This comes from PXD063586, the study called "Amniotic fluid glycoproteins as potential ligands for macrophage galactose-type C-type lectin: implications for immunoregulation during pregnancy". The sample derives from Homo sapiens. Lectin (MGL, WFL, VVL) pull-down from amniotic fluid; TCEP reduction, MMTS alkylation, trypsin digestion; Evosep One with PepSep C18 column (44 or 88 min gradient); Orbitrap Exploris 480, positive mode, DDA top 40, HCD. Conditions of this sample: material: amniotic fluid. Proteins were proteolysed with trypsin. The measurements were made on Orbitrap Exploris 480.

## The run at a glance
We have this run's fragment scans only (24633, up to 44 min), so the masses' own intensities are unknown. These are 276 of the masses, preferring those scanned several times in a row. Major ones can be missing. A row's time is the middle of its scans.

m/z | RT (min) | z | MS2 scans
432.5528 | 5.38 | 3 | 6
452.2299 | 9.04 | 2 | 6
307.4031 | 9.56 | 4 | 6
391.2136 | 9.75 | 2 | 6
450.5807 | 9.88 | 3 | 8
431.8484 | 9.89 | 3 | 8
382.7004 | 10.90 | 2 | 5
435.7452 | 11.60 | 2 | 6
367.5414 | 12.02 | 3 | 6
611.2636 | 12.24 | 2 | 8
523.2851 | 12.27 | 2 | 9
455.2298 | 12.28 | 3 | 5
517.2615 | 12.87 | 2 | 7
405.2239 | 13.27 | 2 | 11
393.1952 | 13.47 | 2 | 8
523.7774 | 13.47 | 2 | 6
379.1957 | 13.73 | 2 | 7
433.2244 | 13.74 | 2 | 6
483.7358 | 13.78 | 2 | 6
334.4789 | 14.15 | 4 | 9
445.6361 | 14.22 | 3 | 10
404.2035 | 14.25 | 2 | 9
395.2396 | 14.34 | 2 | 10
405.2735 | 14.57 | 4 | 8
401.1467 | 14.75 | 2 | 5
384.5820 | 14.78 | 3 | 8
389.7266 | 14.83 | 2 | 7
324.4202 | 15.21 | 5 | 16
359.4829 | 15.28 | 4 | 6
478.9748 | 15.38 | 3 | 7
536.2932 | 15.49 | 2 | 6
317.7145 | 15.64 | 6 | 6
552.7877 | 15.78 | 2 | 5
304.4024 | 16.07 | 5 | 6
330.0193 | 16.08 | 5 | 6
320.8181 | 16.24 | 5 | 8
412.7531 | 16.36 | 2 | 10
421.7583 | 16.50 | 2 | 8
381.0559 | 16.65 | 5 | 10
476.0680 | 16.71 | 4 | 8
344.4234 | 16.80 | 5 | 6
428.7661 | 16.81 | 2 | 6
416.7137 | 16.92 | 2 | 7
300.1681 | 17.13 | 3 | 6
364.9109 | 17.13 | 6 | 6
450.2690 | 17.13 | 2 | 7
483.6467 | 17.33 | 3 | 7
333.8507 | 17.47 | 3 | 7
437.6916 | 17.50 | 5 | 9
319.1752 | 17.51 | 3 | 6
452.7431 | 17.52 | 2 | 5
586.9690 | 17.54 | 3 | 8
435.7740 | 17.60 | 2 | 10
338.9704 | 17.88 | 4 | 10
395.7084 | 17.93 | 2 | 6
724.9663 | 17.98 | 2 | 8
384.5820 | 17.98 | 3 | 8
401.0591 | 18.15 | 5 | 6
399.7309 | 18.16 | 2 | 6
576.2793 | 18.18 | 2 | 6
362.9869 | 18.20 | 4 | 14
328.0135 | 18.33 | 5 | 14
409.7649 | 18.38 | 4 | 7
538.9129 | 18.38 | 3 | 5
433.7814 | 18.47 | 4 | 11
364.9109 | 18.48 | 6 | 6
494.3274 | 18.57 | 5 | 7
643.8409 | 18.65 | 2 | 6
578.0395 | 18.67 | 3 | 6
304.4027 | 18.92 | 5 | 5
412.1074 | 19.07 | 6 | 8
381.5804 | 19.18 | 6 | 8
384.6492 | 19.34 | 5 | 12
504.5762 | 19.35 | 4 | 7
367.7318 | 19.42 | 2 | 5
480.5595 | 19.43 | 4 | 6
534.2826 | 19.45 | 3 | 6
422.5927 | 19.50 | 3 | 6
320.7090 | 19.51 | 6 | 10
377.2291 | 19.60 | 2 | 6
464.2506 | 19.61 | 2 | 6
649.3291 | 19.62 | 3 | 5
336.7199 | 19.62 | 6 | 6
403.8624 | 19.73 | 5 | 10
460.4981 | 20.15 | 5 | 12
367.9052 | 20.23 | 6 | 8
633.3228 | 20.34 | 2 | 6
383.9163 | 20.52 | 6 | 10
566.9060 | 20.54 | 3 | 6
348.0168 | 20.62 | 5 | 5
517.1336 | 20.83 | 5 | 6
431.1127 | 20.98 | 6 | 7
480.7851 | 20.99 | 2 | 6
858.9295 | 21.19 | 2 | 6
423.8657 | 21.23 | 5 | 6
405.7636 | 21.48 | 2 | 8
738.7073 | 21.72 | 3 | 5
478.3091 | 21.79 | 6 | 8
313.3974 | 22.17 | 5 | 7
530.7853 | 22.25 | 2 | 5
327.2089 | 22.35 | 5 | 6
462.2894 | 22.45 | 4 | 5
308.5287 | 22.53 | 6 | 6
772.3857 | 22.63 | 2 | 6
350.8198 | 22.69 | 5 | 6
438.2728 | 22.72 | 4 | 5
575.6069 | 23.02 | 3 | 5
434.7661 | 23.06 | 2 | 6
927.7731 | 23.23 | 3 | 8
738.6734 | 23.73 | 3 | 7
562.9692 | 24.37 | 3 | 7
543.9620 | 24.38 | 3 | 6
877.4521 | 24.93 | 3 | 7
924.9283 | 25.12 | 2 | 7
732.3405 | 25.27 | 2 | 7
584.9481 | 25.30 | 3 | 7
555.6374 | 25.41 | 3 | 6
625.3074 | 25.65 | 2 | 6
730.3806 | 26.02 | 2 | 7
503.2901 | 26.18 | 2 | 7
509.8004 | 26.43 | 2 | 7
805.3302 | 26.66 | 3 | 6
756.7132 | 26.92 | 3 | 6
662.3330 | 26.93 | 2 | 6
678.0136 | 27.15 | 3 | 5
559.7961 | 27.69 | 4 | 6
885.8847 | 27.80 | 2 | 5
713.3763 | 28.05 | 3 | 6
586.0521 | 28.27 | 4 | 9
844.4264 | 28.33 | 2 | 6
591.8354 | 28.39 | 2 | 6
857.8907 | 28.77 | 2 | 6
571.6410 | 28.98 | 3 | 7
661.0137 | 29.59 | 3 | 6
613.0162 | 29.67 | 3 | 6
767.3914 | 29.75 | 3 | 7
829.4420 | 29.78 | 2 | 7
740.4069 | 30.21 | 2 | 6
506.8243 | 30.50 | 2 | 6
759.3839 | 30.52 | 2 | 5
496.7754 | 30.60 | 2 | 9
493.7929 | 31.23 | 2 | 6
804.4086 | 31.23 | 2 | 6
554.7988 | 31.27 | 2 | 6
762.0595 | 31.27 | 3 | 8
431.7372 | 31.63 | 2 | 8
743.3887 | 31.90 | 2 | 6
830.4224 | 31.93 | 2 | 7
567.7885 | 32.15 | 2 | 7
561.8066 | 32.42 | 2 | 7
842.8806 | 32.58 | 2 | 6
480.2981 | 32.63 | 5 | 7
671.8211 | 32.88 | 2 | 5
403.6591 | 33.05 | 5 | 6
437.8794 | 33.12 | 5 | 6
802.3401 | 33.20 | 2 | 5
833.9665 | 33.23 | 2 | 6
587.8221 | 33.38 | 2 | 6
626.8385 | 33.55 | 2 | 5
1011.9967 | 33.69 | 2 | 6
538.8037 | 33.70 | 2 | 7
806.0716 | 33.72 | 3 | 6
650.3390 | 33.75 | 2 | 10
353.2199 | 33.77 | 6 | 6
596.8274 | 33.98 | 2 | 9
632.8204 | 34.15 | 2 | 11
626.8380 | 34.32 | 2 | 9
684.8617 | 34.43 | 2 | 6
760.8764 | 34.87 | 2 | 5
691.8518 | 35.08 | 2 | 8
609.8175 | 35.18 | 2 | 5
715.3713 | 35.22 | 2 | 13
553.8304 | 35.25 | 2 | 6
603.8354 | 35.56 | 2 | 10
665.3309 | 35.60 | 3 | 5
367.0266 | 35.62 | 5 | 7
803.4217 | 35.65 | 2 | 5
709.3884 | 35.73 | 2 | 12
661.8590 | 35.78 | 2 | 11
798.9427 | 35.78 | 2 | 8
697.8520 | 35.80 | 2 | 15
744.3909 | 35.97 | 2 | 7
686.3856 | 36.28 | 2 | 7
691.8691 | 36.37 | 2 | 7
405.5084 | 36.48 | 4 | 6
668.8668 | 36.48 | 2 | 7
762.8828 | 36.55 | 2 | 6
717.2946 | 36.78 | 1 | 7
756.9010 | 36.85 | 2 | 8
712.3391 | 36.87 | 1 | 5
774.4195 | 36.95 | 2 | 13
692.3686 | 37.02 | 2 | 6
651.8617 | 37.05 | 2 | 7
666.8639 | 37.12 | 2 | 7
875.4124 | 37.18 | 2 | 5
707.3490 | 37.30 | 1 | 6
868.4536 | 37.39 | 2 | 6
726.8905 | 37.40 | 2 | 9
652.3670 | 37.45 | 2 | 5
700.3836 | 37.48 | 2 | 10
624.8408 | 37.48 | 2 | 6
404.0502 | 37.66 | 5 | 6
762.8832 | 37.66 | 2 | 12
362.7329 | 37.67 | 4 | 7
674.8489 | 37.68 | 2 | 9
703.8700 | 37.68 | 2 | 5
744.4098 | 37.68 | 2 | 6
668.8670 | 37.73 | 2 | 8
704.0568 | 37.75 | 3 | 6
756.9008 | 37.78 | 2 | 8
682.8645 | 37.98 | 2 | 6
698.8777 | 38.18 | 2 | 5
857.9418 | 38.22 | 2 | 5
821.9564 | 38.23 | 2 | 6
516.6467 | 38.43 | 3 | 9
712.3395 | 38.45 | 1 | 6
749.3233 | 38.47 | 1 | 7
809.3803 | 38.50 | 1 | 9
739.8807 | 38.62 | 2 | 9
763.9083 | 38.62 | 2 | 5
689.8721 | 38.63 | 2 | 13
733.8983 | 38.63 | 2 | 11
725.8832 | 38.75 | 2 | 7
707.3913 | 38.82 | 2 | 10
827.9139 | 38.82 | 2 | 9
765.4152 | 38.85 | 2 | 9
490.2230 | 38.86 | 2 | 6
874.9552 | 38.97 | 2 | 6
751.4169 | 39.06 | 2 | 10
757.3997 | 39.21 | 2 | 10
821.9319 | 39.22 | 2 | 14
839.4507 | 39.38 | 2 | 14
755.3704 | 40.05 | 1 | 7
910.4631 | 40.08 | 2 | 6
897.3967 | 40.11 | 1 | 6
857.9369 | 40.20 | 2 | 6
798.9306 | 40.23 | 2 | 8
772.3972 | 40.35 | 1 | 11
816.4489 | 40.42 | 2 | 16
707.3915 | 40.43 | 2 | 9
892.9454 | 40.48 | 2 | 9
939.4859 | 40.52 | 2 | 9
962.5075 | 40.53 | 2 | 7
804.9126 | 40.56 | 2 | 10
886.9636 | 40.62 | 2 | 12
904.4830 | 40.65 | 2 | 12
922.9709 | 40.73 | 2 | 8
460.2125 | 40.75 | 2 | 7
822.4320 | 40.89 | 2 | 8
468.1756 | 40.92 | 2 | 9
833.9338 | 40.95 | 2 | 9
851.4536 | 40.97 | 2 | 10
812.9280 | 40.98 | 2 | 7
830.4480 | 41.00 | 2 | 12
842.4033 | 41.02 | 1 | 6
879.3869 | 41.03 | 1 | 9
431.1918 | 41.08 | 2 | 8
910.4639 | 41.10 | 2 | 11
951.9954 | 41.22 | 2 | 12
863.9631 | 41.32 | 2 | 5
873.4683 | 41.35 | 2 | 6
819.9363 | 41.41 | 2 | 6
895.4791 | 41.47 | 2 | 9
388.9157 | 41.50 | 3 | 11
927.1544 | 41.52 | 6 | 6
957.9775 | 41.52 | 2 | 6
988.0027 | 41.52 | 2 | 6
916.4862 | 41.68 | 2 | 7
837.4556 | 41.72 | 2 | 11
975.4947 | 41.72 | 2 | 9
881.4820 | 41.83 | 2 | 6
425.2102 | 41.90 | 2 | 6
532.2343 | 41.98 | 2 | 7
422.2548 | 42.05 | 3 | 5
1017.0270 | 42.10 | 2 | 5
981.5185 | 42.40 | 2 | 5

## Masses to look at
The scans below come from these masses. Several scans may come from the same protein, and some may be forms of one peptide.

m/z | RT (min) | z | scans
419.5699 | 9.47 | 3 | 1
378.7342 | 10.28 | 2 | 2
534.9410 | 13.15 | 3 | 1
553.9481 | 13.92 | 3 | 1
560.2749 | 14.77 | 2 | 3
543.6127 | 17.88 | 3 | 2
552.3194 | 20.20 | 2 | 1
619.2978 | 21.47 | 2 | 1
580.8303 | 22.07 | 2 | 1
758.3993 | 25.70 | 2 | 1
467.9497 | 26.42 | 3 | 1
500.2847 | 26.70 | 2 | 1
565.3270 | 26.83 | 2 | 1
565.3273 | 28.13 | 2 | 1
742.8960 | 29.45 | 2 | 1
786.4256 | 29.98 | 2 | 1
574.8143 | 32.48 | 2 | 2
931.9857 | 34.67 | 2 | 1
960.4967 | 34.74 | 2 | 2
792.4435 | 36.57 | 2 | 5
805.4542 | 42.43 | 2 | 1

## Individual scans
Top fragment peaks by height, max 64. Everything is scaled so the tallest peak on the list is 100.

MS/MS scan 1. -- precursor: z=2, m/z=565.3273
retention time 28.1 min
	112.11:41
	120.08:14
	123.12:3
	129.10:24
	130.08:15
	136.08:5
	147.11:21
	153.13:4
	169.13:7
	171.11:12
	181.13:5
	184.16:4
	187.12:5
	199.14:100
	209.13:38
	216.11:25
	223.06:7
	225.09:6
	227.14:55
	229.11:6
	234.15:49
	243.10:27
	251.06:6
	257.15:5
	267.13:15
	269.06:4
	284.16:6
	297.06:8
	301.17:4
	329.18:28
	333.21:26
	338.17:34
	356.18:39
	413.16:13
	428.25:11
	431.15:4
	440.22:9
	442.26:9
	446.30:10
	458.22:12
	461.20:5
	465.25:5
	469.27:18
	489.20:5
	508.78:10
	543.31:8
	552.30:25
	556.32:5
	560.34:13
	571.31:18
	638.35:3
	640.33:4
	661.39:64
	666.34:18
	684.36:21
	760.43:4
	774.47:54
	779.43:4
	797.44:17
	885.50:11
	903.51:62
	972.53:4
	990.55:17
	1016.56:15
Possible peptides:
1. [Delta:H(2)C(2)]-ISEITNIVSK | 90%
Source protein: Pregnancy zone protein (PZP, P20742)
Labelled peaks: y1 at 147.11 | y2 at 234.15 | y3 at 333.21 | y4 at 446.30 | y5 at 560.34 | y6 at 661.39 | y7 at 774.47 | y8 at 903.51 | y9 at 990.55 | b2 at 227.14 | b3 at 356.18 | b4 at 469.27 | b6 at 684.36 | b7 at 797.44 | y1-H2O at 129.10 | y5-NH3 at 543.31 | y8-H2O at 885.50 | y9-H2O at 972.53 | b2-H2O at 209.13 | b3-H2O at 338.17 | b5-H2O at 552.30 | b6-H2O at 666.34 | b7-H2O at 779.43 | a1 at 112.11 | a2 at 199.14 | p-H2O²⁺ at 556.32 | int ITN at 329.18 | int EITN at 458.22

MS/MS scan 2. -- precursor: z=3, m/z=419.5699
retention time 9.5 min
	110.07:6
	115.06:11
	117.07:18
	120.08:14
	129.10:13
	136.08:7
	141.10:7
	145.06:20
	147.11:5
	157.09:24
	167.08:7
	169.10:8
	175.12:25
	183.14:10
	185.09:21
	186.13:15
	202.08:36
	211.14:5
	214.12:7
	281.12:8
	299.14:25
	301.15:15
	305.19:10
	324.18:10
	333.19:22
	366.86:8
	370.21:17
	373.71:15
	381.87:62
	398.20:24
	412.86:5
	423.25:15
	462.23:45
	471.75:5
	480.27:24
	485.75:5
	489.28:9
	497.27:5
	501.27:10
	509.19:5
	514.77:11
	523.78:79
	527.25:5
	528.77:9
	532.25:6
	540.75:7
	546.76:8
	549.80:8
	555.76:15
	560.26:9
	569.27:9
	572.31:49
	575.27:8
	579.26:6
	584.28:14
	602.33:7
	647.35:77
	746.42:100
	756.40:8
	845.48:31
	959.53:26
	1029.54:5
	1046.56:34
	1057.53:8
Possible peptides:
1. LPSNVVK[Carbamidomethyl]ESAR | 90%
Source protein: Pregnancy zone protein (PZP, P20742)
Labelled peaks: y1 at 175.12 | y3 at 333.19 | y4 at 462.23 | y5 at 647.35 | y5²⁺ at 324.18 | y6 at 746.42 | y6²⁺ at 373.71 | y7 at 845.48 | y7²⁺ at 423.25 | y8 at 959.53 | y8²⁺ at 480.27 | y9 at 1046.56 | y9²⁺ at 523.78 | y10²⁺ at 572.31 | y10³⁺ at 381.87 | b2 at 211.14 | b9-H2O²⁺ at 497.27 | int PS-H2O at 167.08 | int PS at 185.09 | int SN at 202.08 | int PSN-H2O at 281.12 | int PSN at 299.14 | int SNV at 301.15 | int PSNV at 398.20 | int VK[Carbamidomethyl]ES at 501.27

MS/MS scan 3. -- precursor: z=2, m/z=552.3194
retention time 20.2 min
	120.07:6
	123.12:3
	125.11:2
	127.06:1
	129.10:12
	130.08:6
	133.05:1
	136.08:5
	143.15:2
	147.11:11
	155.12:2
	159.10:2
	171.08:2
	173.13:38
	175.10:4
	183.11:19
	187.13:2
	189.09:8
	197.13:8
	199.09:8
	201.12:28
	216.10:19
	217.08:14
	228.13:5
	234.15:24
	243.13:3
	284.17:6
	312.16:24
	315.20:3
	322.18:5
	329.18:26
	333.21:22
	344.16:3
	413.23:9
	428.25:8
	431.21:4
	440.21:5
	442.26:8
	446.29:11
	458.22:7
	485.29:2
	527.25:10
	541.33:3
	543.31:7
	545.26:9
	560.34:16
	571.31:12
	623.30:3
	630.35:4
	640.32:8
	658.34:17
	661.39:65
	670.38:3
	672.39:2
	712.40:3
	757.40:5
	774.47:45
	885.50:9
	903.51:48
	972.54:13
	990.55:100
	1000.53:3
Compared with scan 1, this peptide measures about 26.02 Da lighter. Shared peaks include scan 1's y2, y3, y4, y5, y6, y7, y8 and y9. Moved by the same mass: that scan's b2 to 201.12, b6 to 658.34.
Possible peptides:
1. ISEITNIVSK | 99%
Source protein: Pregnancy zone protein (PZP, P20742)
Labelled peaks: y2 at 234.15 | y3 at 333.21 | y4 at 446.29 | y5 at 560.34 | y6 at 661.39 | y7 at 774.47 | y8 at 903.51 | y9 at 990.55 | b2 at 201.12 | b6 at 658.34 | y8-H2O at 885.50 | y9-H2O at 972.54 | b2-H2O at 183.11 | b3-H2O at 312.16 | b6-H2O at 640.32 | a2 at 173.13 | a6 at 630.35 | p-H2O²⁺ at 543.31 | int SE-CO at 189.09 | int SE at 217.08 | int NI at 228.13 | int EI at 243.13 | int ITN at 329.18 | int TNIV at 428.25 | int ITNI at 442.26 | int EITN at 458.22

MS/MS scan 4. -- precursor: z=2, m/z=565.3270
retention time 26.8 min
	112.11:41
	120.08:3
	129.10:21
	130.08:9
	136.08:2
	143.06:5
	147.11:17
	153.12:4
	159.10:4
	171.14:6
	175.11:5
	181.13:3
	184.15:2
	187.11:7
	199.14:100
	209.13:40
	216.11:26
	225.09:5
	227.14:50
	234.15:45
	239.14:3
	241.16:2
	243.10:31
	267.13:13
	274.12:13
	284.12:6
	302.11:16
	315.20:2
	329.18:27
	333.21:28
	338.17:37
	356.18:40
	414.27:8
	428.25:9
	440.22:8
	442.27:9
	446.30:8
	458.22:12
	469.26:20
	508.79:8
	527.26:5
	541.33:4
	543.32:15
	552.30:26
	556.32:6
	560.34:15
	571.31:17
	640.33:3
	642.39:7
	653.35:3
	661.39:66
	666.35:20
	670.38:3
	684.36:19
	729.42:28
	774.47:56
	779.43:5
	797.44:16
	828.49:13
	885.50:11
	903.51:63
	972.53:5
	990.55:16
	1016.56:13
Same precursor as scan 1. Recurring here: scan 1's y2, y3, y4, y5, y6, y7, y8 and y9.
Possible peptides:
1. [Delta:H(2)C(2)]-ISEITNIVSK | 90%
Source protein: Pregnancy zone protein (PZP, P20742)
Labelled peaks: y1 at 147.11 | y2 at 234.15 | y3 at 333.21 | y4 at 446.30 | y5 at 560.34 | y6 at 661.39 | y7 at 774.47 | y8 at 903.51 | y9 at 990.55 | b2 at 227.14 | b3 at 356.18 | b4 at 469.26 | b6 at 684.36 | b7 at 797.44 | y3-H2O at 315.20 | y8-H2O at 885.50 | y9-H2O at 972.53 | b2-H2O at 209.13 | b3-H2O at 338.17 | b5-H2O at 552.30 | b6-H2O at 666.35 | b7-H2O at 779.43 | a1 at 112.11 | a2 at 199.14 | p-H2O²⁺ at 556.32 | int VS at 187.11 | int ITN at 329.18 | int TNIV at 428.25 | int ITNI at 442.27 | int EITN at 458.22

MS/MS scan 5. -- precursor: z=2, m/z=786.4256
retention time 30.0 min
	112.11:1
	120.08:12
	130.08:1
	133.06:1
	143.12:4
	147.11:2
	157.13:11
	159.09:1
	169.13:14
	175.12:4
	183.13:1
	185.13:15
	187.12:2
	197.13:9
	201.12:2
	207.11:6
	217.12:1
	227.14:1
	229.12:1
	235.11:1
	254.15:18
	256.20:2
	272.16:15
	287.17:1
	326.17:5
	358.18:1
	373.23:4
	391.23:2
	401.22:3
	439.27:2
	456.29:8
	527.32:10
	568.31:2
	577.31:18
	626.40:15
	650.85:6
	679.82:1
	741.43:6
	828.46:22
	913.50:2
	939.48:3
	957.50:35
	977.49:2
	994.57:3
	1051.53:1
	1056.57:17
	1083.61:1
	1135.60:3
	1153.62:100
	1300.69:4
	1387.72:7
Possible peptides:
1. ALSFPVESDVAPIAR | 99%
Source protein: Pregnancy zone protein (PZP, P20742)
Labelled peaks: y1 at 175.12 | y4 at 456.29 | y6 at 626.40 | y7 at 741.43 | y8 at 828.46 | y9 at 957.50 | y10 at 1056.57 | y11 at 1153.62 | y11²⁺ at 577.31 | y12 at 1300.69 | y12²⁺ at 650.85 | y13 at 1387.72 | b2 at 185.13 | b3 at 272.16 | y4-NH3 at 439.27 | y9-H2O at 939.48 | y11-H2O at 1135.60 | y11-H2O²⁺ at 568.31 | b3-H2O at 254.15 | b4-H2O at 401.22 | a2 at 157.13 | int PV at 197.13 | int LS at 201.12 | int SF-CO at 207.11 | int VE at 229.12 | int SF at 235.11 | int PVE at 326.17 | F immonium at 120.08

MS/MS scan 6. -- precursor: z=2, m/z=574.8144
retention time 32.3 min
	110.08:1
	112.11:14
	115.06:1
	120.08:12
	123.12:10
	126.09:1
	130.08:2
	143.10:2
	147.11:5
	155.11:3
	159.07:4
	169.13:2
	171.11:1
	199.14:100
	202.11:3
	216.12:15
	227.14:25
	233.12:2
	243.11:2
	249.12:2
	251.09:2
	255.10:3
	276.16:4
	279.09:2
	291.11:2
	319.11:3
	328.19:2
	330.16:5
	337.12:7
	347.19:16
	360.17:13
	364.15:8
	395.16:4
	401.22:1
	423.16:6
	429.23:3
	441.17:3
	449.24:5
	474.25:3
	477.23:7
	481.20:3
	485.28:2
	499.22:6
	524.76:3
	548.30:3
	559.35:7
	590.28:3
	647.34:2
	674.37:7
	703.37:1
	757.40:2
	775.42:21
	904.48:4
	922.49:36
Possible peptides:
1. [Delta:H(2)C(2)]-SLFTDLVAEK | 75%
Source protein: Pregnancy zone protein (PZP, P20742), if the peptide is right
Labelled peaks: y1 at 147.11 | y2 at 276.16 | y5 at 559.35 | y6 at 674.37 | y7 at 775.42 | y8 at 922.49 | b2 at 227.14 | b5 at 590.28 | b6 at 703.37 | y3-NH3 at 330.16 | y4-NH3 at 429.23 | y7-H2O at 757.40 | y8-H2O at 904.48 | a2 at 199.14 | int DLV at 328.19 | int FTD at 364.15 | int LFTD at 477.23 | F immonium at 120.08

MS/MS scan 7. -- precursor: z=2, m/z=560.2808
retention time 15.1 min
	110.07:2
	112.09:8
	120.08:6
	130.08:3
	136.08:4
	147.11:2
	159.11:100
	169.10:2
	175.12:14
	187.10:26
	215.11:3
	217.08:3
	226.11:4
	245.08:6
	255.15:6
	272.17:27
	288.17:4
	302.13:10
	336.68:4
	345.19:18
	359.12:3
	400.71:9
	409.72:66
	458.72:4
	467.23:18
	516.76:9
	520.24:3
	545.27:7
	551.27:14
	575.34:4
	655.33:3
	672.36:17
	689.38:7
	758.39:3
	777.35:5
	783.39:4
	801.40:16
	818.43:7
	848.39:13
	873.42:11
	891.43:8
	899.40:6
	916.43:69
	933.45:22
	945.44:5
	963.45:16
Possible peptides:
1. SVDENFRPR | 99%
Source protein: Pregnancy zone protein (PZP, P20742)
Labelled peaks: y1 at 175.12 | y2 at 272.17 | y4 at 575.34 | y4²⁺ at 288.17 | y5 at 689.38 | y5²⁺ at 345.19 | y6 at 818.43 | y6²⁺ at 409.72 | y7 at 933.45 | y7²⁺ at 467.23 | y8²⁺ at 516.76 | b3 at 302.13 | b7 at 848.39 | b8 at 945.44 | y2-NH3 at 255.15 | y5-NH3 at 672.36 | y5-NH3²⁺ at 336.68 | y6-NH3 at 801.40 | y6-H2O²⁺ at 400.71 | y7-NH3 at 916.43 | y7-NH3²⁺ at 458.72 | b2-H2O at 169.10 | a2 at 159.11 | p-H2O²⁺ at 551.27 | int DE-CO at 217.08 | int DE at 245.08 | R-NH3 immonium at 112.09 | F immonium at 120.08

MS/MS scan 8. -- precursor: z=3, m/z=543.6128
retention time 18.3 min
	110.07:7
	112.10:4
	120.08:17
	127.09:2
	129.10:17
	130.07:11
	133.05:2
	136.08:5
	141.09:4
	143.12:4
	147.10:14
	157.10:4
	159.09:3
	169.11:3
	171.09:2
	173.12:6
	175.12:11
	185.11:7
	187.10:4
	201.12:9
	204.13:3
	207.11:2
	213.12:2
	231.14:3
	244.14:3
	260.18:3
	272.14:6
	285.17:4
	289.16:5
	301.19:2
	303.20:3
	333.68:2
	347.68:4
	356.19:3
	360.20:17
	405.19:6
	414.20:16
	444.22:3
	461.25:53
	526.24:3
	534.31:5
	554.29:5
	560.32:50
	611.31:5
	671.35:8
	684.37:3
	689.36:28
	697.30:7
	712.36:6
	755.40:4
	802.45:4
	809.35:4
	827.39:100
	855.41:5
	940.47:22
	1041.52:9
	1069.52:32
Possible peptides:
1. [Delta:H(2)C(2)]-IREEGTDLEVTANR | 80%
Source protein: Pregnancy zone protein (PZP, P20742), if the peptide is right
Labelled peaks: y1 at 175.12 | y2 at 289.16 | y3 at 360.20 | y4 at 461.25 | y5 at 560.32 | y6 at 689.36 | b4 at 554.29 | b5 at 611.31 | b6 at 712.36 | b7 at 827.39 | b7²⁺ at 414.20 | b8 at 940.47 | b9 at 1069.52 | y2-NH3 at 272.14 | y4-NH3 at 444.22 | y6-H2O at 671.35 | b6-H2O²⁺ at 347.68 | b7-H2O²⁺ at 405.19 | a6 at 684.37 | a9 at 1041.52 | int VT at 201.12

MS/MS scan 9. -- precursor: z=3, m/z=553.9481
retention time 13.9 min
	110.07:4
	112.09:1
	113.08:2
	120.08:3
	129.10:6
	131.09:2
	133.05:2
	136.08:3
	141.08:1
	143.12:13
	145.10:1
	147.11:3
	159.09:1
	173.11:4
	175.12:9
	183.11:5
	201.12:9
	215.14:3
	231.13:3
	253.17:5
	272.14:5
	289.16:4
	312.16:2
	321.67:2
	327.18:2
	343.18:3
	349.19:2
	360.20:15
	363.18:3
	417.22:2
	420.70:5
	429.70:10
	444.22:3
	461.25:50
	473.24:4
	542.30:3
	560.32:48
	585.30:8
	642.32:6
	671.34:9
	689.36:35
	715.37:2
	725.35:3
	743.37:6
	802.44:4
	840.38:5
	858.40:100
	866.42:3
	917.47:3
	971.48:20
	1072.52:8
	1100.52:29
Possible peptides:
1. IRE[Carbamidomethyl]EGTDLEVTANR | 25%
2. IREE[Carbamidomethyl]GTDLEVTANR | 25%
3. [Carbamidomethyl]-IREEGTDLEVTANR | 20%
The doubt is over which residue is modified.
Source protein: Pregnancy zone protein (PZP, P20742), if the peptide is right
Labelled peaks for the first candidate: y1 at 175.12 | y2 at 289.16 | y3 at 360.20 | y4 at 461.25 | y4²⁺ at 231.13 | y5 at 560.32 | y6 at 689.36 | y7 at 802.44 | y8 at 917.47 | b4 at 585.30 | b5 at 642.32 | b5²⁺ at 321.67 | b6 at 743.37 | b7 at 858.40 | b7²⁺ at 429.70 | b8 at 971.48 | b9 at 1100.52 | y3-NH3 at 343.18 | y4-NH3 at 444.22 | y6-H2O at 671.34 | b2-NH3 at 253.17 | b6-H2O at 725.35 | b6-H2O²⁺ at 363.18 | b7-H2O at 840.38 | b7-H2O²⁺ at 420.70 | a6 at 715.37 | a9 at 1072.52 | int VT at 201.12 | R-NH3 immonium at 112.09

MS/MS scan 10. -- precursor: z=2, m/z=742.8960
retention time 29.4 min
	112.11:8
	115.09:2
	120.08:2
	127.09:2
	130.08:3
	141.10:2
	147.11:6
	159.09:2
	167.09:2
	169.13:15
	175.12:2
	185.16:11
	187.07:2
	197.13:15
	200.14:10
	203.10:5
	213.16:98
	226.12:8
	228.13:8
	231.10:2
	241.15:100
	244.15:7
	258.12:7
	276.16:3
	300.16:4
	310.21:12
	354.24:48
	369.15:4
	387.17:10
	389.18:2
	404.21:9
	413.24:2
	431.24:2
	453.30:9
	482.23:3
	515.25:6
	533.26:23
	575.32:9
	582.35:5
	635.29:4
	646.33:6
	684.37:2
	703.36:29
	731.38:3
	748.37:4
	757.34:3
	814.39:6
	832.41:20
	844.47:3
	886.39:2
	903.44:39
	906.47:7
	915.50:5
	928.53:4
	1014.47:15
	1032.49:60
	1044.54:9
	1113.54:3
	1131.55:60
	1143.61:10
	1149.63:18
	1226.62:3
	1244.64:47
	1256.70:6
Possible peptides:
1. [Delta:H(2)C(2)]-TLLVEAEGIEQEK | 85%
Source protein: Pregnancy zone protein (PZP, P20742)
Labelled peaks: y2 at 276.16 | y3 at 404.21 | y4 at 533.26 | y6 at 703.36 | y7 at 832.41 | y8 at 903.44 | y9 at 1032.49 | y10 at 1131.55 | y11 at 1244.64 | b2 at 241.15 | b3 at 354.24 | b4 at 453.30 | b5 at 582.35 | y4-H2O at 515.25 | y7-H2O at 814.39 | y9-H2O at 1014.47 | y10-H2O at 1113.54 | y11-H2O at 1226.62 | a2 at 213.16 | int EG at 187.07 | int VEA at 300.16 | int LVEA at 413.24

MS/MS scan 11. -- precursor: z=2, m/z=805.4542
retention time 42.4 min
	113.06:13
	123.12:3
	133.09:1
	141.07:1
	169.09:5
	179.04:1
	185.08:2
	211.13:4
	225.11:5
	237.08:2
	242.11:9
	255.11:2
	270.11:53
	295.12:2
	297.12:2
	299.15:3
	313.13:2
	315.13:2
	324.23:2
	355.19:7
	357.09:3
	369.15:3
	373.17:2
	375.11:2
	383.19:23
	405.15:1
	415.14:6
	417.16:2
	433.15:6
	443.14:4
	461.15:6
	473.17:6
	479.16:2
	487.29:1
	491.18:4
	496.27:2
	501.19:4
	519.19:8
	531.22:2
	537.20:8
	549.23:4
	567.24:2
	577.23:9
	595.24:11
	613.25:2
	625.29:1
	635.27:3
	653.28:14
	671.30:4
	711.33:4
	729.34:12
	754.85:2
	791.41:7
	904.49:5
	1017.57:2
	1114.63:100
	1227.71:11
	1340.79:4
Possible peptides:
1. [Delta:H(2)C(2)]-NELIPLIYLENPR | 90%
Source protein: Pregnancy zone protein (PZP, P20742)
Labelled peaks: y6 at 791.41 | y7 at 904.49 | y8 at 1017.57 | y9 at 1114.63 | y10 at 1227.71 | y11 at 1340.79 | b1 at 141.07 | b2 at 270.11 | b3 at 383.19 | b4 at 496.27 | a2 at 242.11 | int LIP at 324.23

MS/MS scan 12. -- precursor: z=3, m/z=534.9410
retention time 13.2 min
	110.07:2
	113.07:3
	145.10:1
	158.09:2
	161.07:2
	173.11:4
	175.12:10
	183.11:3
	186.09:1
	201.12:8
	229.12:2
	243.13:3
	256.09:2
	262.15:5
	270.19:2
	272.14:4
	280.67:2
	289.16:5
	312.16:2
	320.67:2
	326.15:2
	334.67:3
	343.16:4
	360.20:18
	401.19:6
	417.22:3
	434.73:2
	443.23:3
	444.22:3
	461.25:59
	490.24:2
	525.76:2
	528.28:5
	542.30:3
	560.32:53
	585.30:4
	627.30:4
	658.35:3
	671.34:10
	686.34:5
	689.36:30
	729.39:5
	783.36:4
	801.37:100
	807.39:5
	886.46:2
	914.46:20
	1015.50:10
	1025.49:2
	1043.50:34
Possible peptides:
1. IREEGTDLEVTANR | 99%
Source protein: Pregnancy zone protein (PZP, P20742)
Labelled peaks: y2 at 289.16 | y3 at 360.20 | y4 at 461.25 | y5 at 560.32 | y6 at 689.36 | b2 at 270.19 | b4 at 528.28 | b5 at 585.30 | b6 at 686.34 | b7 at 801.37 | b7²⁺ at 401.19 | b8 at 914.46 | b9 at 1043.50 | y1-NH3 at 158.09 | y2-NH3 at 272.14 | y4-H2O at 443.23 | y4-NH3 at 444.22 | y6-H2O at 671.34 | b6-H2O²⁺ at 334.67 | b7-H2O at 783.36 | b9-H2O at 1025.49 | a6 at 658.35 | a8 at 886.46 | a9 at 1015.50 | int VT-H2O at 183.11 | int AN at 186.09 | int VT at 201.12 | int DL at 229.12 | int LE at 243.13

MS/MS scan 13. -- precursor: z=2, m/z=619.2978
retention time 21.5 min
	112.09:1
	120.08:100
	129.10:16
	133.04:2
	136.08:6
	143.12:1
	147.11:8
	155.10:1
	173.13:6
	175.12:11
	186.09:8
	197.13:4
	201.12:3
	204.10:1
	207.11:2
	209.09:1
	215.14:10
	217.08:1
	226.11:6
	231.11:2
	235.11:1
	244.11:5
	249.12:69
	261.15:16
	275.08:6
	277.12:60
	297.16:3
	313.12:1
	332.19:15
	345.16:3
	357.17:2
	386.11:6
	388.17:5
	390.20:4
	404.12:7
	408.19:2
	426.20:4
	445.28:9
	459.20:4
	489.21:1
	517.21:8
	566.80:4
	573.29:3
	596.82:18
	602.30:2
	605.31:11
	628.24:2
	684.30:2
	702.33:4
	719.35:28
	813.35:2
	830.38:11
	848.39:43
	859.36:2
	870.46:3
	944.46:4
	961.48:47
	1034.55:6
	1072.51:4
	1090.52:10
Possible peptides:
1. FEIENC[Carbamidomethyl]LANK | 99%
Source protein: Pregnancy zone protein (PZP, P20742)
Labelled peaks: y2 at 261.15 | y3 at 332.19 | y4 at 445.28 | y5 at 605.31 | y6 at 719.35 | y7 at 848.39 | y8 at 961.48 | y9 at 1090.52 | b2 at 277.12 | b3 at 390.20 | y6-NH3 at 702.33 | y7-H2O at 830.38 | y8-NH3 at 944.46 | y9-H2O at 1072.51 | a2 at 249.12 | int NC[Carbamidomethyl] at 275.08 | int C[Carbamidomethyl]LA at 345.16 | int ENC[Carbamidomethyl]-H2O at 386.11 | int NC[Carbamidomethyl]L at 388.17 | int ENC[Carbamidomethyl] at 404.12 | int NC[Carbamidomethyl]LA at 459.20 | F immonium at 120.08 | C(cam) immonium at 133.04

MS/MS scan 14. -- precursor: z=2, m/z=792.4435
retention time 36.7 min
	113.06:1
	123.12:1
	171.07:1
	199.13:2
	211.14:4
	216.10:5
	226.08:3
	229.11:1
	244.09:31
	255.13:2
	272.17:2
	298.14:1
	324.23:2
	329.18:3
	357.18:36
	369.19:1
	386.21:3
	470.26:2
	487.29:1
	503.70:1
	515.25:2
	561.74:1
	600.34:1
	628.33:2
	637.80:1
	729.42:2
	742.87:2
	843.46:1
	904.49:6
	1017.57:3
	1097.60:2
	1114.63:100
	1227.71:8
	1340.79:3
Against scan 11, this peptide measures about 26.02 Da lighter. Shared peaks include that scan's y7, y8, y9, y10 and y11. Moved by the same mass: scan 11's b2 to 244.09, b3 to 357.18, b4 to 470.26.
Possible peptides:
1. NELIPLIYLENPR | 99%
Source protein: Pregnancy zone protein (PZP, P20742)
Labelled peaks: y2 at 272.17 | y7 at 904.49 | y8 at 1017.57 | y9 at 1114.63 | y10 at 1227.71 | y11 at 1340.79 | b2 at 244.09 | b3 at 357.18 | b4 at 470.26 | y3-NH3 at 369.19 | y9-NH3 at 1097.60 | b2-H2O at 226.08 | a2 at 216.10 | a3 at 329.18 | int IP at 211.14 | int LIP at 324.23 | int PLIY at 487.29 | int PLIYLE at 729.42

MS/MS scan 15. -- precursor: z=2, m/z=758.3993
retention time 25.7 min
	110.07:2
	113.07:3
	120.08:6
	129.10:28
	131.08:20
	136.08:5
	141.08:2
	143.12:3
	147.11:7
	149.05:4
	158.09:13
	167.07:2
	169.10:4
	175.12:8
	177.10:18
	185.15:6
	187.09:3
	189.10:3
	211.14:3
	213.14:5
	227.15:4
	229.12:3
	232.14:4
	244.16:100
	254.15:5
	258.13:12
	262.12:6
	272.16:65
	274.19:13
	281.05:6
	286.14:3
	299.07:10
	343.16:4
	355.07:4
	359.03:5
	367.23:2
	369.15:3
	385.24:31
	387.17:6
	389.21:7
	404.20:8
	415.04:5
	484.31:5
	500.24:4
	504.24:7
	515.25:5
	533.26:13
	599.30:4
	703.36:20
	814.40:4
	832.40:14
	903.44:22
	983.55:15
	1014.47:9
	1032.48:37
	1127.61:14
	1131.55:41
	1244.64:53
Possible peptides:
1. [Carbamidomethyl]-TLLVEAEGIEQEK | 45%
Source protein: Pregnancy zone protein (PZP, P20742), if the peptide is right
Labelled peaks: y1 at 147.11 | y4 at 533.26 | y6 at 703.36 | y7 at 832.40 | y8 at 903.44 | y9 at 1032.48 | y10 at 1131.55 | y11 at 1244.64 | b2 at 272.16 | b3 at 385.24 | b4 at 484.31 | y1-H2O at 129.10 | y4-H2O at 515.25 | y7-H2O at 814.40 | y9-H2O at 1014.47 | b2-H2O at 254.15 | a1 at 131.08 | a2 at 244.16 | int VE at 229.12 | int IEQE at 500.24

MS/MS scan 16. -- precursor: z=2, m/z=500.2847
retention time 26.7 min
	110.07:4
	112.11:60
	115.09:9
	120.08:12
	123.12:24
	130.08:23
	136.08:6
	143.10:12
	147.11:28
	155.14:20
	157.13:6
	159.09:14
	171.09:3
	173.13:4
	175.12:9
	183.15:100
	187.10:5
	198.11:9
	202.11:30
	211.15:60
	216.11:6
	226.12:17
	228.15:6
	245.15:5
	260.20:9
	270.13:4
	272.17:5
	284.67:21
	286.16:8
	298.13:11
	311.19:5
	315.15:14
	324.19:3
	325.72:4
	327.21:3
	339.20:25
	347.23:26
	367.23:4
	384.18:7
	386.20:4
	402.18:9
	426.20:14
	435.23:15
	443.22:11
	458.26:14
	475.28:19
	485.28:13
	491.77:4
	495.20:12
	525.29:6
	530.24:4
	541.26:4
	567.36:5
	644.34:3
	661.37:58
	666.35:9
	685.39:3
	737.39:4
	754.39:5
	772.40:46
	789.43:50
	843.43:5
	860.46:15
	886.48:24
Possible peptides:
1. [Delta:H(2)C(2)]-IAQWQSLK | 85%
Source protein: Pregnancy zone protein (PZP, P20742)
Labelled peaks: y1 at 147.11 | y2 at 260.20 | y3 at 347.23 | y4 at 475.28 | y5 at 661.37 | y6 at 789.43 | y7 at 860.46 | b2 at 211.15 | b3 at 339.20 | b4 at 525.29 | y4-NH3 at 458.26 | y5-NH3 at 644.34 | y6-NH3 at 772.40 | y7-NH3 at 843.43 | a1 at 112.11 | a2 at 183.15 | p-NH3²⁺ at 491.77 | int QW at 315.15 | int QWQS at 530.24

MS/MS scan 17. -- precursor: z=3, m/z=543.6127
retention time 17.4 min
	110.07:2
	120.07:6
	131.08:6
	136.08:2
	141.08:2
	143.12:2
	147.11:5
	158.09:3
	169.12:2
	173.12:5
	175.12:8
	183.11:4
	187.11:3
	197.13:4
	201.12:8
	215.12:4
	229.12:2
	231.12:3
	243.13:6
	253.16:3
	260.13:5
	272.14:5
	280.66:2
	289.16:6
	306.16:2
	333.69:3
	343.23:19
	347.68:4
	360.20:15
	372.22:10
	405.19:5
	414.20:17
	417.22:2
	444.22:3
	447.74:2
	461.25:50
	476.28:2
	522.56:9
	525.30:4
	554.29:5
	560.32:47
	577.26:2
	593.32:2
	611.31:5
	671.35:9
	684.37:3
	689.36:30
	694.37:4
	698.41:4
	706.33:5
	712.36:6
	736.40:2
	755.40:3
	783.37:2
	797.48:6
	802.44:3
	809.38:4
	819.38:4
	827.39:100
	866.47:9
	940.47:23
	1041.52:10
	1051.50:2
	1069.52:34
Compared with scan 12, this peptide measures about 26.02 Da heavier. The peaks in common include that scan's y3, y4, y5 and y6. Shifted by that mass, divided by the ion's charge: scan 12's b4 to 554.29, b5 to 611.31, b6 to 712.36, b7 to 827.39, b7²⁺ to 414.20.
Possible peptides:
1. [Delta:H(2)C(2)]-IREEGTDLEVTANR | 65%
Source protein: Pregnancy zone protein (PZP, P20742), if the peptide is right
Labelled peaks: y1 at 175.12 | y3 at 360.20 | y4 at 461.25 | y4²⁺ at 231.12 | y5 at 560.32 | y5²⁺ at 280.66 | y6 at 689.36 | y7 at 802.44 | b4 at 554.29 | b5 at 611.31 | b5²⁺ at 306.16 | b6 at 712.36 | b7 at 827.39 | b7²⁺ at 414.20 | b8 at 940.47 | b9 at 1069.52 | y1-NH3 at 158.09 | y2-NH3 at 272.14 | y4-NH3 at 444.22 | y6-H2O at 671.35 | b6-H2O²⁺ at 347.68 | b7-H2O at 809.38 | b7-H2O²⁺ at 405.19 | b9-H2O at 1051.50 | a6 at 684.37 | a9 at 1041.52 | int VT-H2O at 183.11 | int VT at 201.12 | int DL at 229.12

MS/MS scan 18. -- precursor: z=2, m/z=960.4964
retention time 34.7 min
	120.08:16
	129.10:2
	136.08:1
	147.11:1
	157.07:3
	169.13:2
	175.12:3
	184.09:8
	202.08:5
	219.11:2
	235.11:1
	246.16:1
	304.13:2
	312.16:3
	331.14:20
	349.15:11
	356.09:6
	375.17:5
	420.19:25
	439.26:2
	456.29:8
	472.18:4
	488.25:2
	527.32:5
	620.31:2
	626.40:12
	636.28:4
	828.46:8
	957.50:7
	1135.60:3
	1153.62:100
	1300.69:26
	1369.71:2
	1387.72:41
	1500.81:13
Compared with scan 5, this peptide measures about 348.14 Da heavier. Recurring here: scan 5's y1, y4, y6, y8, y9, y11, y12 and y13. Moved by the same mass: that scan's b3 to 620.31 (b6 here).
Possible peptides:
1. [Carbamidomethyl]-GSFALSFPVESDVAPIAR | 70%
Source protein: Pregnancy zone protein (PZP, P20742), if the peptide is right
Labelled peaks: y1 at 175.12 | y2 at 246.16 | y4 at 456.29 | y6 at 626.40 | y8 at 828.46 | y9 at 957.50 | y11 at 1153.62 | y12 at 1300.69 | y13 at 1387.72 | y14 at 1500.81 | b2 at 202.08 | b3 at 349.15 | b4 at 420.19 | b6 at 620.31 | y11-H2O at 1135.60 | y13-H2O at 1369.71 | b3-H2O at 331.14 | int FA at 219.11 | int SF at 235.11 | F immonium at 120.08

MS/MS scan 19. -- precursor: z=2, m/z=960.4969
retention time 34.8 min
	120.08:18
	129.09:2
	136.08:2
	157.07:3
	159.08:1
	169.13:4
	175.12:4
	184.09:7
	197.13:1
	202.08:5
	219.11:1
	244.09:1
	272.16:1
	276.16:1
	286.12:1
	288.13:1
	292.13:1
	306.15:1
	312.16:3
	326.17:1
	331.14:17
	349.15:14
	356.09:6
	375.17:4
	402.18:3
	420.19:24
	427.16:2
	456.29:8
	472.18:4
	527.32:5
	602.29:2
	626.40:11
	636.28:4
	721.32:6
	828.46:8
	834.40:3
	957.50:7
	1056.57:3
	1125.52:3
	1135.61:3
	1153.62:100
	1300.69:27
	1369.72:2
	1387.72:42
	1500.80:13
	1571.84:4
Relative to scan 5, this peptide measures about 348.14 Da heavier. Shared peaks include that scan's y4, y6, y8, y9, y10, y11, y12 and y13.
Possible peptides:
1. [Carbamidomethyl]-GSFALSFPVESDVAPIAR | 70%
Source protein: Pregnancy zone protein (PZP, P20742), if the peptide is right
Labelled peaks: y1 at 175.12 | y4 at 456.29 | y6 at 626.40 | y8 at 828.46 | y9 at 957.50 | y10 at 1056.57 | y11 at 1153.62 | y12 at 1300.69 | y13 at 1387.72 | y14 at 1500.80 | y15 at 1571.84 | b2 at 202.08 | b3 at 349.15 | b4 at 420.19 | y11-H2O at 1135.61 | y13-H2O at 1369.72 | b3-H2O at 331.14 | b4-H2O at 402.18 | b6-H2O at 602.29 | int PV-CO at 169.13 | int PV at 197.13 | int FA at 219.11 | int ALS at 272.16 | int SFA-H2O at 288.13 | int SFA at 306.15 | int PVE at 326.17 | F immonium at 120.08

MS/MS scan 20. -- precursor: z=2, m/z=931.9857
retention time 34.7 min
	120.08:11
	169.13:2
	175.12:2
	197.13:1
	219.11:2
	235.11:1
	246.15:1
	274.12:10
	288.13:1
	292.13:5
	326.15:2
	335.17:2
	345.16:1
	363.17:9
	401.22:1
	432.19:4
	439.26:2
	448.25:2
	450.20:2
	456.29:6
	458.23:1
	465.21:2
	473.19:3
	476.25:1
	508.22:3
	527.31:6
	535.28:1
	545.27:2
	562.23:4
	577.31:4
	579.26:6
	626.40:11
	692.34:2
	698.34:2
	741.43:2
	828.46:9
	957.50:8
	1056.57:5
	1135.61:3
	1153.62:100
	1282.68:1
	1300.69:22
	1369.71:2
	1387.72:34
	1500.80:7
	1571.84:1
Compared with scan 5, this peptide measures about 291.12 Da heavier. Shared peaks include that scan's y7, y8, y9, y10, y11, y11²⁺, y12 and y13. Shifted by that mass: that scan's b2 to 476.25 (b5 here).
Possible peptides:
1. GSFALSFPVESDVAPIAR | 99%
Source protein: Pregnancy zone protein (PZP, P20742)
Labelled peaks: y1 at 175.12 | y4 at 456.29 | y6 at 626.40 | y7 at 741.43 | y8 at 828.46 | y9 at 957.50 | y10 at 1056.57 | y11 at 1153.62 | y11²⁺ at 577.31 | y12 at 1300.69 | y13 at 1387.72 | y14 at 1500.80 | y15 at 1571.84 | b3 at 292.13 | b4 at 363.17 | b5 at 476.25 | y11-H2O at 1135.61 | y12-H2O at 1282.68 | y13-H2O at 1369.71 | b3-H2O at 274.12 | b4-H2O at 345.16 | b6-H2O at 545.27 | b7-H2O at 692.34 | a4 at 335.17 | a5 at 448.25 | int PV at 197.13 | int FA at 219.11 | int SF at 235.11 | F immonium at 120.08

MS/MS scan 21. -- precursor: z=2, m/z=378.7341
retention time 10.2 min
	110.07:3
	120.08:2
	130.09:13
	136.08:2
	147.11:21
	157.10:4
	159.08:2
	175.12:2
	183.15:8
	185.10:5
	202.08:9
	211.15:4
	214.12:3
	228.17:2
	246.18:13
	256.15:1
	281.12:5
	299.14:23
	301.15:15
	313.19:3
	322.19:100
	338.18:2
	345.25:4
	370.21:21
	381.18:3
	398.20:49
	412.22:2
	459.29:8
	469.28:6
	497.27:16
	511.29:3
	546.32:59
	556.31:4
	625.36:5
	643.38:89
Relative to scan 2, the neutral mass is about 500.23 Da lighter. Moved by the same mass: scan 2's y5 to 147.11 (y1 here), y6 to 246.18 (y2 here), y7 to 345.25 (y3 here), y8 to 459.29 (y4 here), y9 to 546.32 (y5 here).
Possible peptides:
1. LPSNVVK | 99%
Source protein: Pregnancy zone protein (PZP, P20742)
Labelled peaks: y1 at 147.11 | y2 at 246.18 | y3 at 345.25 | y4 at 459.29 | y5 at 546.32 | y6 at 643.38 | y6²⁺ at 322.19 | b4 at 412.22 | b5 at 511.29 | y1-NH3 at 130.09 | y2-H2O at 228.17 | y6-H2O at 625.36 | y6-H2O²⁺ at 313.19 | a2 at 183.15 | int SN at 202.08 | int NV at 214.12 | int PSN-H2O at 281.12 | int PSN at 299.14 | int SNV at 301.15 | int PSNV at 398.20 | int PSNVV at 497.27

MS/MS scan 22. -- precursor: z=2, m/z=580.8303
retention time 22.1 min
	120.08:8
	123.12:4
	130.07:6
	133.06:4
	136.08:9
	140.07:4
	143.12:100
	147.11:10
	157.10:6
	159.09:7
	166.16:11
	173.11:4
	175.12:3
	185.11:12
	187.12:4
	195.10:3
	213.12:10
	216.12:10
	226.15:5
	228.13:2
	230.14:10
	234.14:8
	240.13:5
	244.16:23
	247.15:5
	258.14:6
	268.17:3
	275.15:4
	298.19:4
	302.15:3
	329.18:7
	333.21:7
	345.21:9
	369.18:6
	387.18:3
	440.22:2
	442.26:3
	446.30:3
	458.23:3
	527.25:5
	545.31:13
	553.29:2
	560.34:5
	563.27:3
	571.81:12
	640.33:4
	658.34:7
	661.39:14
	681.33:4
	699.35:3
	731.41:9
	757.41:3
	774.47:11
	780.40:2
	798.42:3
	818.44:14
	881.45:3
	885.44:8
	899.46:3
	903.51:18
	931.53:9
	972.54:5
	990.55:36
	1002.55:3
Against scan 3, this peptide measures about 57.02 Da heavier. Recurring here: scan 3's y2, y3, y4, y5, y6, y7, y8 and y9. Moved by the same mass: scan 3's b2 to 258.14.
Possible peptides:
1. [Carbamidomethyl]-ISEITNIVSK | 85%
Source protein: Pregnancy zone protein (PZP, P20742)
Labelled peaks: y2 at 234.14 | y3 at 333.21 | y4 at 446.30 | y5 at 560.34 | y6 at 661.39 | y7 at 774.47 | y8 at 903.51 | y9 at 990.55 | b2 at 258.14 | y9-H2O at 972.54 | b2-H2O at 240.13 | b3-H2O at 369.18 | a1 at 143.12 | int ITN at 329.18 | int ITNI at 442.26

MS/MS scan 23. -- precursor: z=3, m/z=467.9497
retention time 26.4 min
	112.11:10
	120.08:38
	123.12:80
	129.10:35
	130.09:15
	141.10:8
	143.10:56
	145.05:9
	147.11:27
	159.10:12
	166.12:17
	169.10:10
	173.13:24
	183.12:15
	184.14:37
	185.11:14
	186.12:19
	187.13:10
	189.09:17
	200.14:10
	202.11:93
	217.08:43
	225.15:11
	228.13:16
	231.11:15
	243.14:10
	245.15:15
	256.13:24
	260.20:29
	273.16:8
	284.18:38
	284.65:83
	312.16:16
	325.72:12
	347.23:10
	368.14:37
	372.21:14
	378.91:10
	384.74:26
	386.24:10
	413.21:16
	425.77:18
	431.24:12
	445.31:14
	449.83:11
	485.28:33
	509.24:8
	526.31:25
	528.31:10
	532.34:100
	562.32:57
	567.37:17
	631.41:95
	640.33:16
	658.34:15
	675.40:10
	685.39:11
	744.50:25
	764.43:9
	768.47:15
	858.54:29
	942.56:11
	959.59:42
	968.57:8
Against scan 3, this peptide measures about 298.20 Da heavier. Recurring here: scan 3's b6. Moved by the same mass: scan 3's y2 to 532.34 (y4 here), y3 to 631.41 (y5 here), y4 to 744.50 (y6 here), y5 to 858.54 (y7 here), y6 to 959.59 (y8 here).
Possible peptides:
1. ISEITNIVSK[Carbamidomethyl]LK | 75%
Source protein: Pregnancy zone protein (PZP, P20742), if the peptide is right
Labelled peaks: y1 at 147.11 | y2 at 260.20 | y4 at 532.34 | y5 at 631.41 | y6 at 744.50 | y7 at 858.54 | y8 at 959.59 | b6 at 658.34 | y1-NH3 at 130.09 | y8-NH3 at 942.56 | b3-H2O at 312.16 | b6-H2O at 640.33 | a2 at 173.13 | int SK[Carbamidomethyl]L at 386.24

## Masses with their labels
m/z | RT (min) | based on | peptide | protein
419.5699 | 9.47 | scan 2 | LPSNVVK[Carbamidomethyl]ESAR | PZP
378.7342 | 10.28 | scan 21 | LPSNVVK | PZP
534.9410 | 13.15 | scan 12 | IREEGTDLEVTANR | PZP
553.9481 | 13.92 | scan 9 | IRE[Carbamidomethyl]EGTDLEVTANR (only a guess) | PZP, if the peptide is right
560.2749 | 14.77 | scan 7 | SVDENFRPR | PZP
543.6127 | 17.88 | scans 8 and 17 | [Delta:H(2)C(2)]-IREEGTDLEVTANR (uncertain) | PZP, if the peptide is right
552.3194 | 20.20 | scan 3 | ISEITNIVSK | PZP
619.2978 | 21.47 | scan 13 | FEIENC[Carbamidomethyl]LANK | PZP
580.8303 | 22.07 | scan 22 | [Carbamidomethyl]-ISEITNIVSK | PZP
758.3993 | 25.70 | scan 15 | [Carbamidomethyl]-TLLVEAEGIEQEK (only a guess) | PZP, if the peptide is right
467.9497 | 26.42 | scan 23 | ISEITNIVSK[Carbamidomethyl]LK (uncertain) | PZP, if the peptide is right
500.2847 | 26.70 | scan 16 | [Delta:H(2)C(2)]-IAQWQSLK | PZP
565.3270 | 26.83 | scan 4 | [Delta:H(2)C(2)]-ISEITNIVSK | PZP
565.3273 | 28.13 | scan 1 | [Delta:H(2)C(2)]-ISEITNIVSK | PZP
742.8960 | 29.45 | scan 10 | [Delta:H(2)C(2)]-TLLVEAEGIEQEK | PZP
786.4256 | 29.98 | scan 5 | ALSFPVESDVAPIAR | PZP
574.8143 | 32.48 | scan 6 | [Delta:H(2)C(2)]-SLFTDLVAEK (uncertain) | PZP, if the peptide is right
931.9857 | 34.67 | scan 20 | GSFALSFPVESDVAPIAR | PZP
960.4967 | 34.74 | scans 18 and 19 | [Carbamidomethyl]-GSFALSFPVESDVAPIAR (uncertain) | PZP, if the peptide is right
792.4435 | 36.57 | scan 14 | NELIPLIYLENPR | PZP
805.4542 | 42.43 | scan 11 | [Delta:H(2)C(2)]-NELIPLIYLENPR | PZP

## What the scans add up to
- Scans 1, 2, 3, 4, 5, 7, 10, 11, 12, 13, 14, 16, 20, 21 and 22: 11 peptides of Pregnancy zone protein (PZP, P20742). These scans cover residues 149-170, 174-181, 322-345, 518-535, 554-563, 908-920 and 941-951 of its 1482 residues. Scans 6, 8, 9, 15, 17, 18, 19 and 23 may belong here too.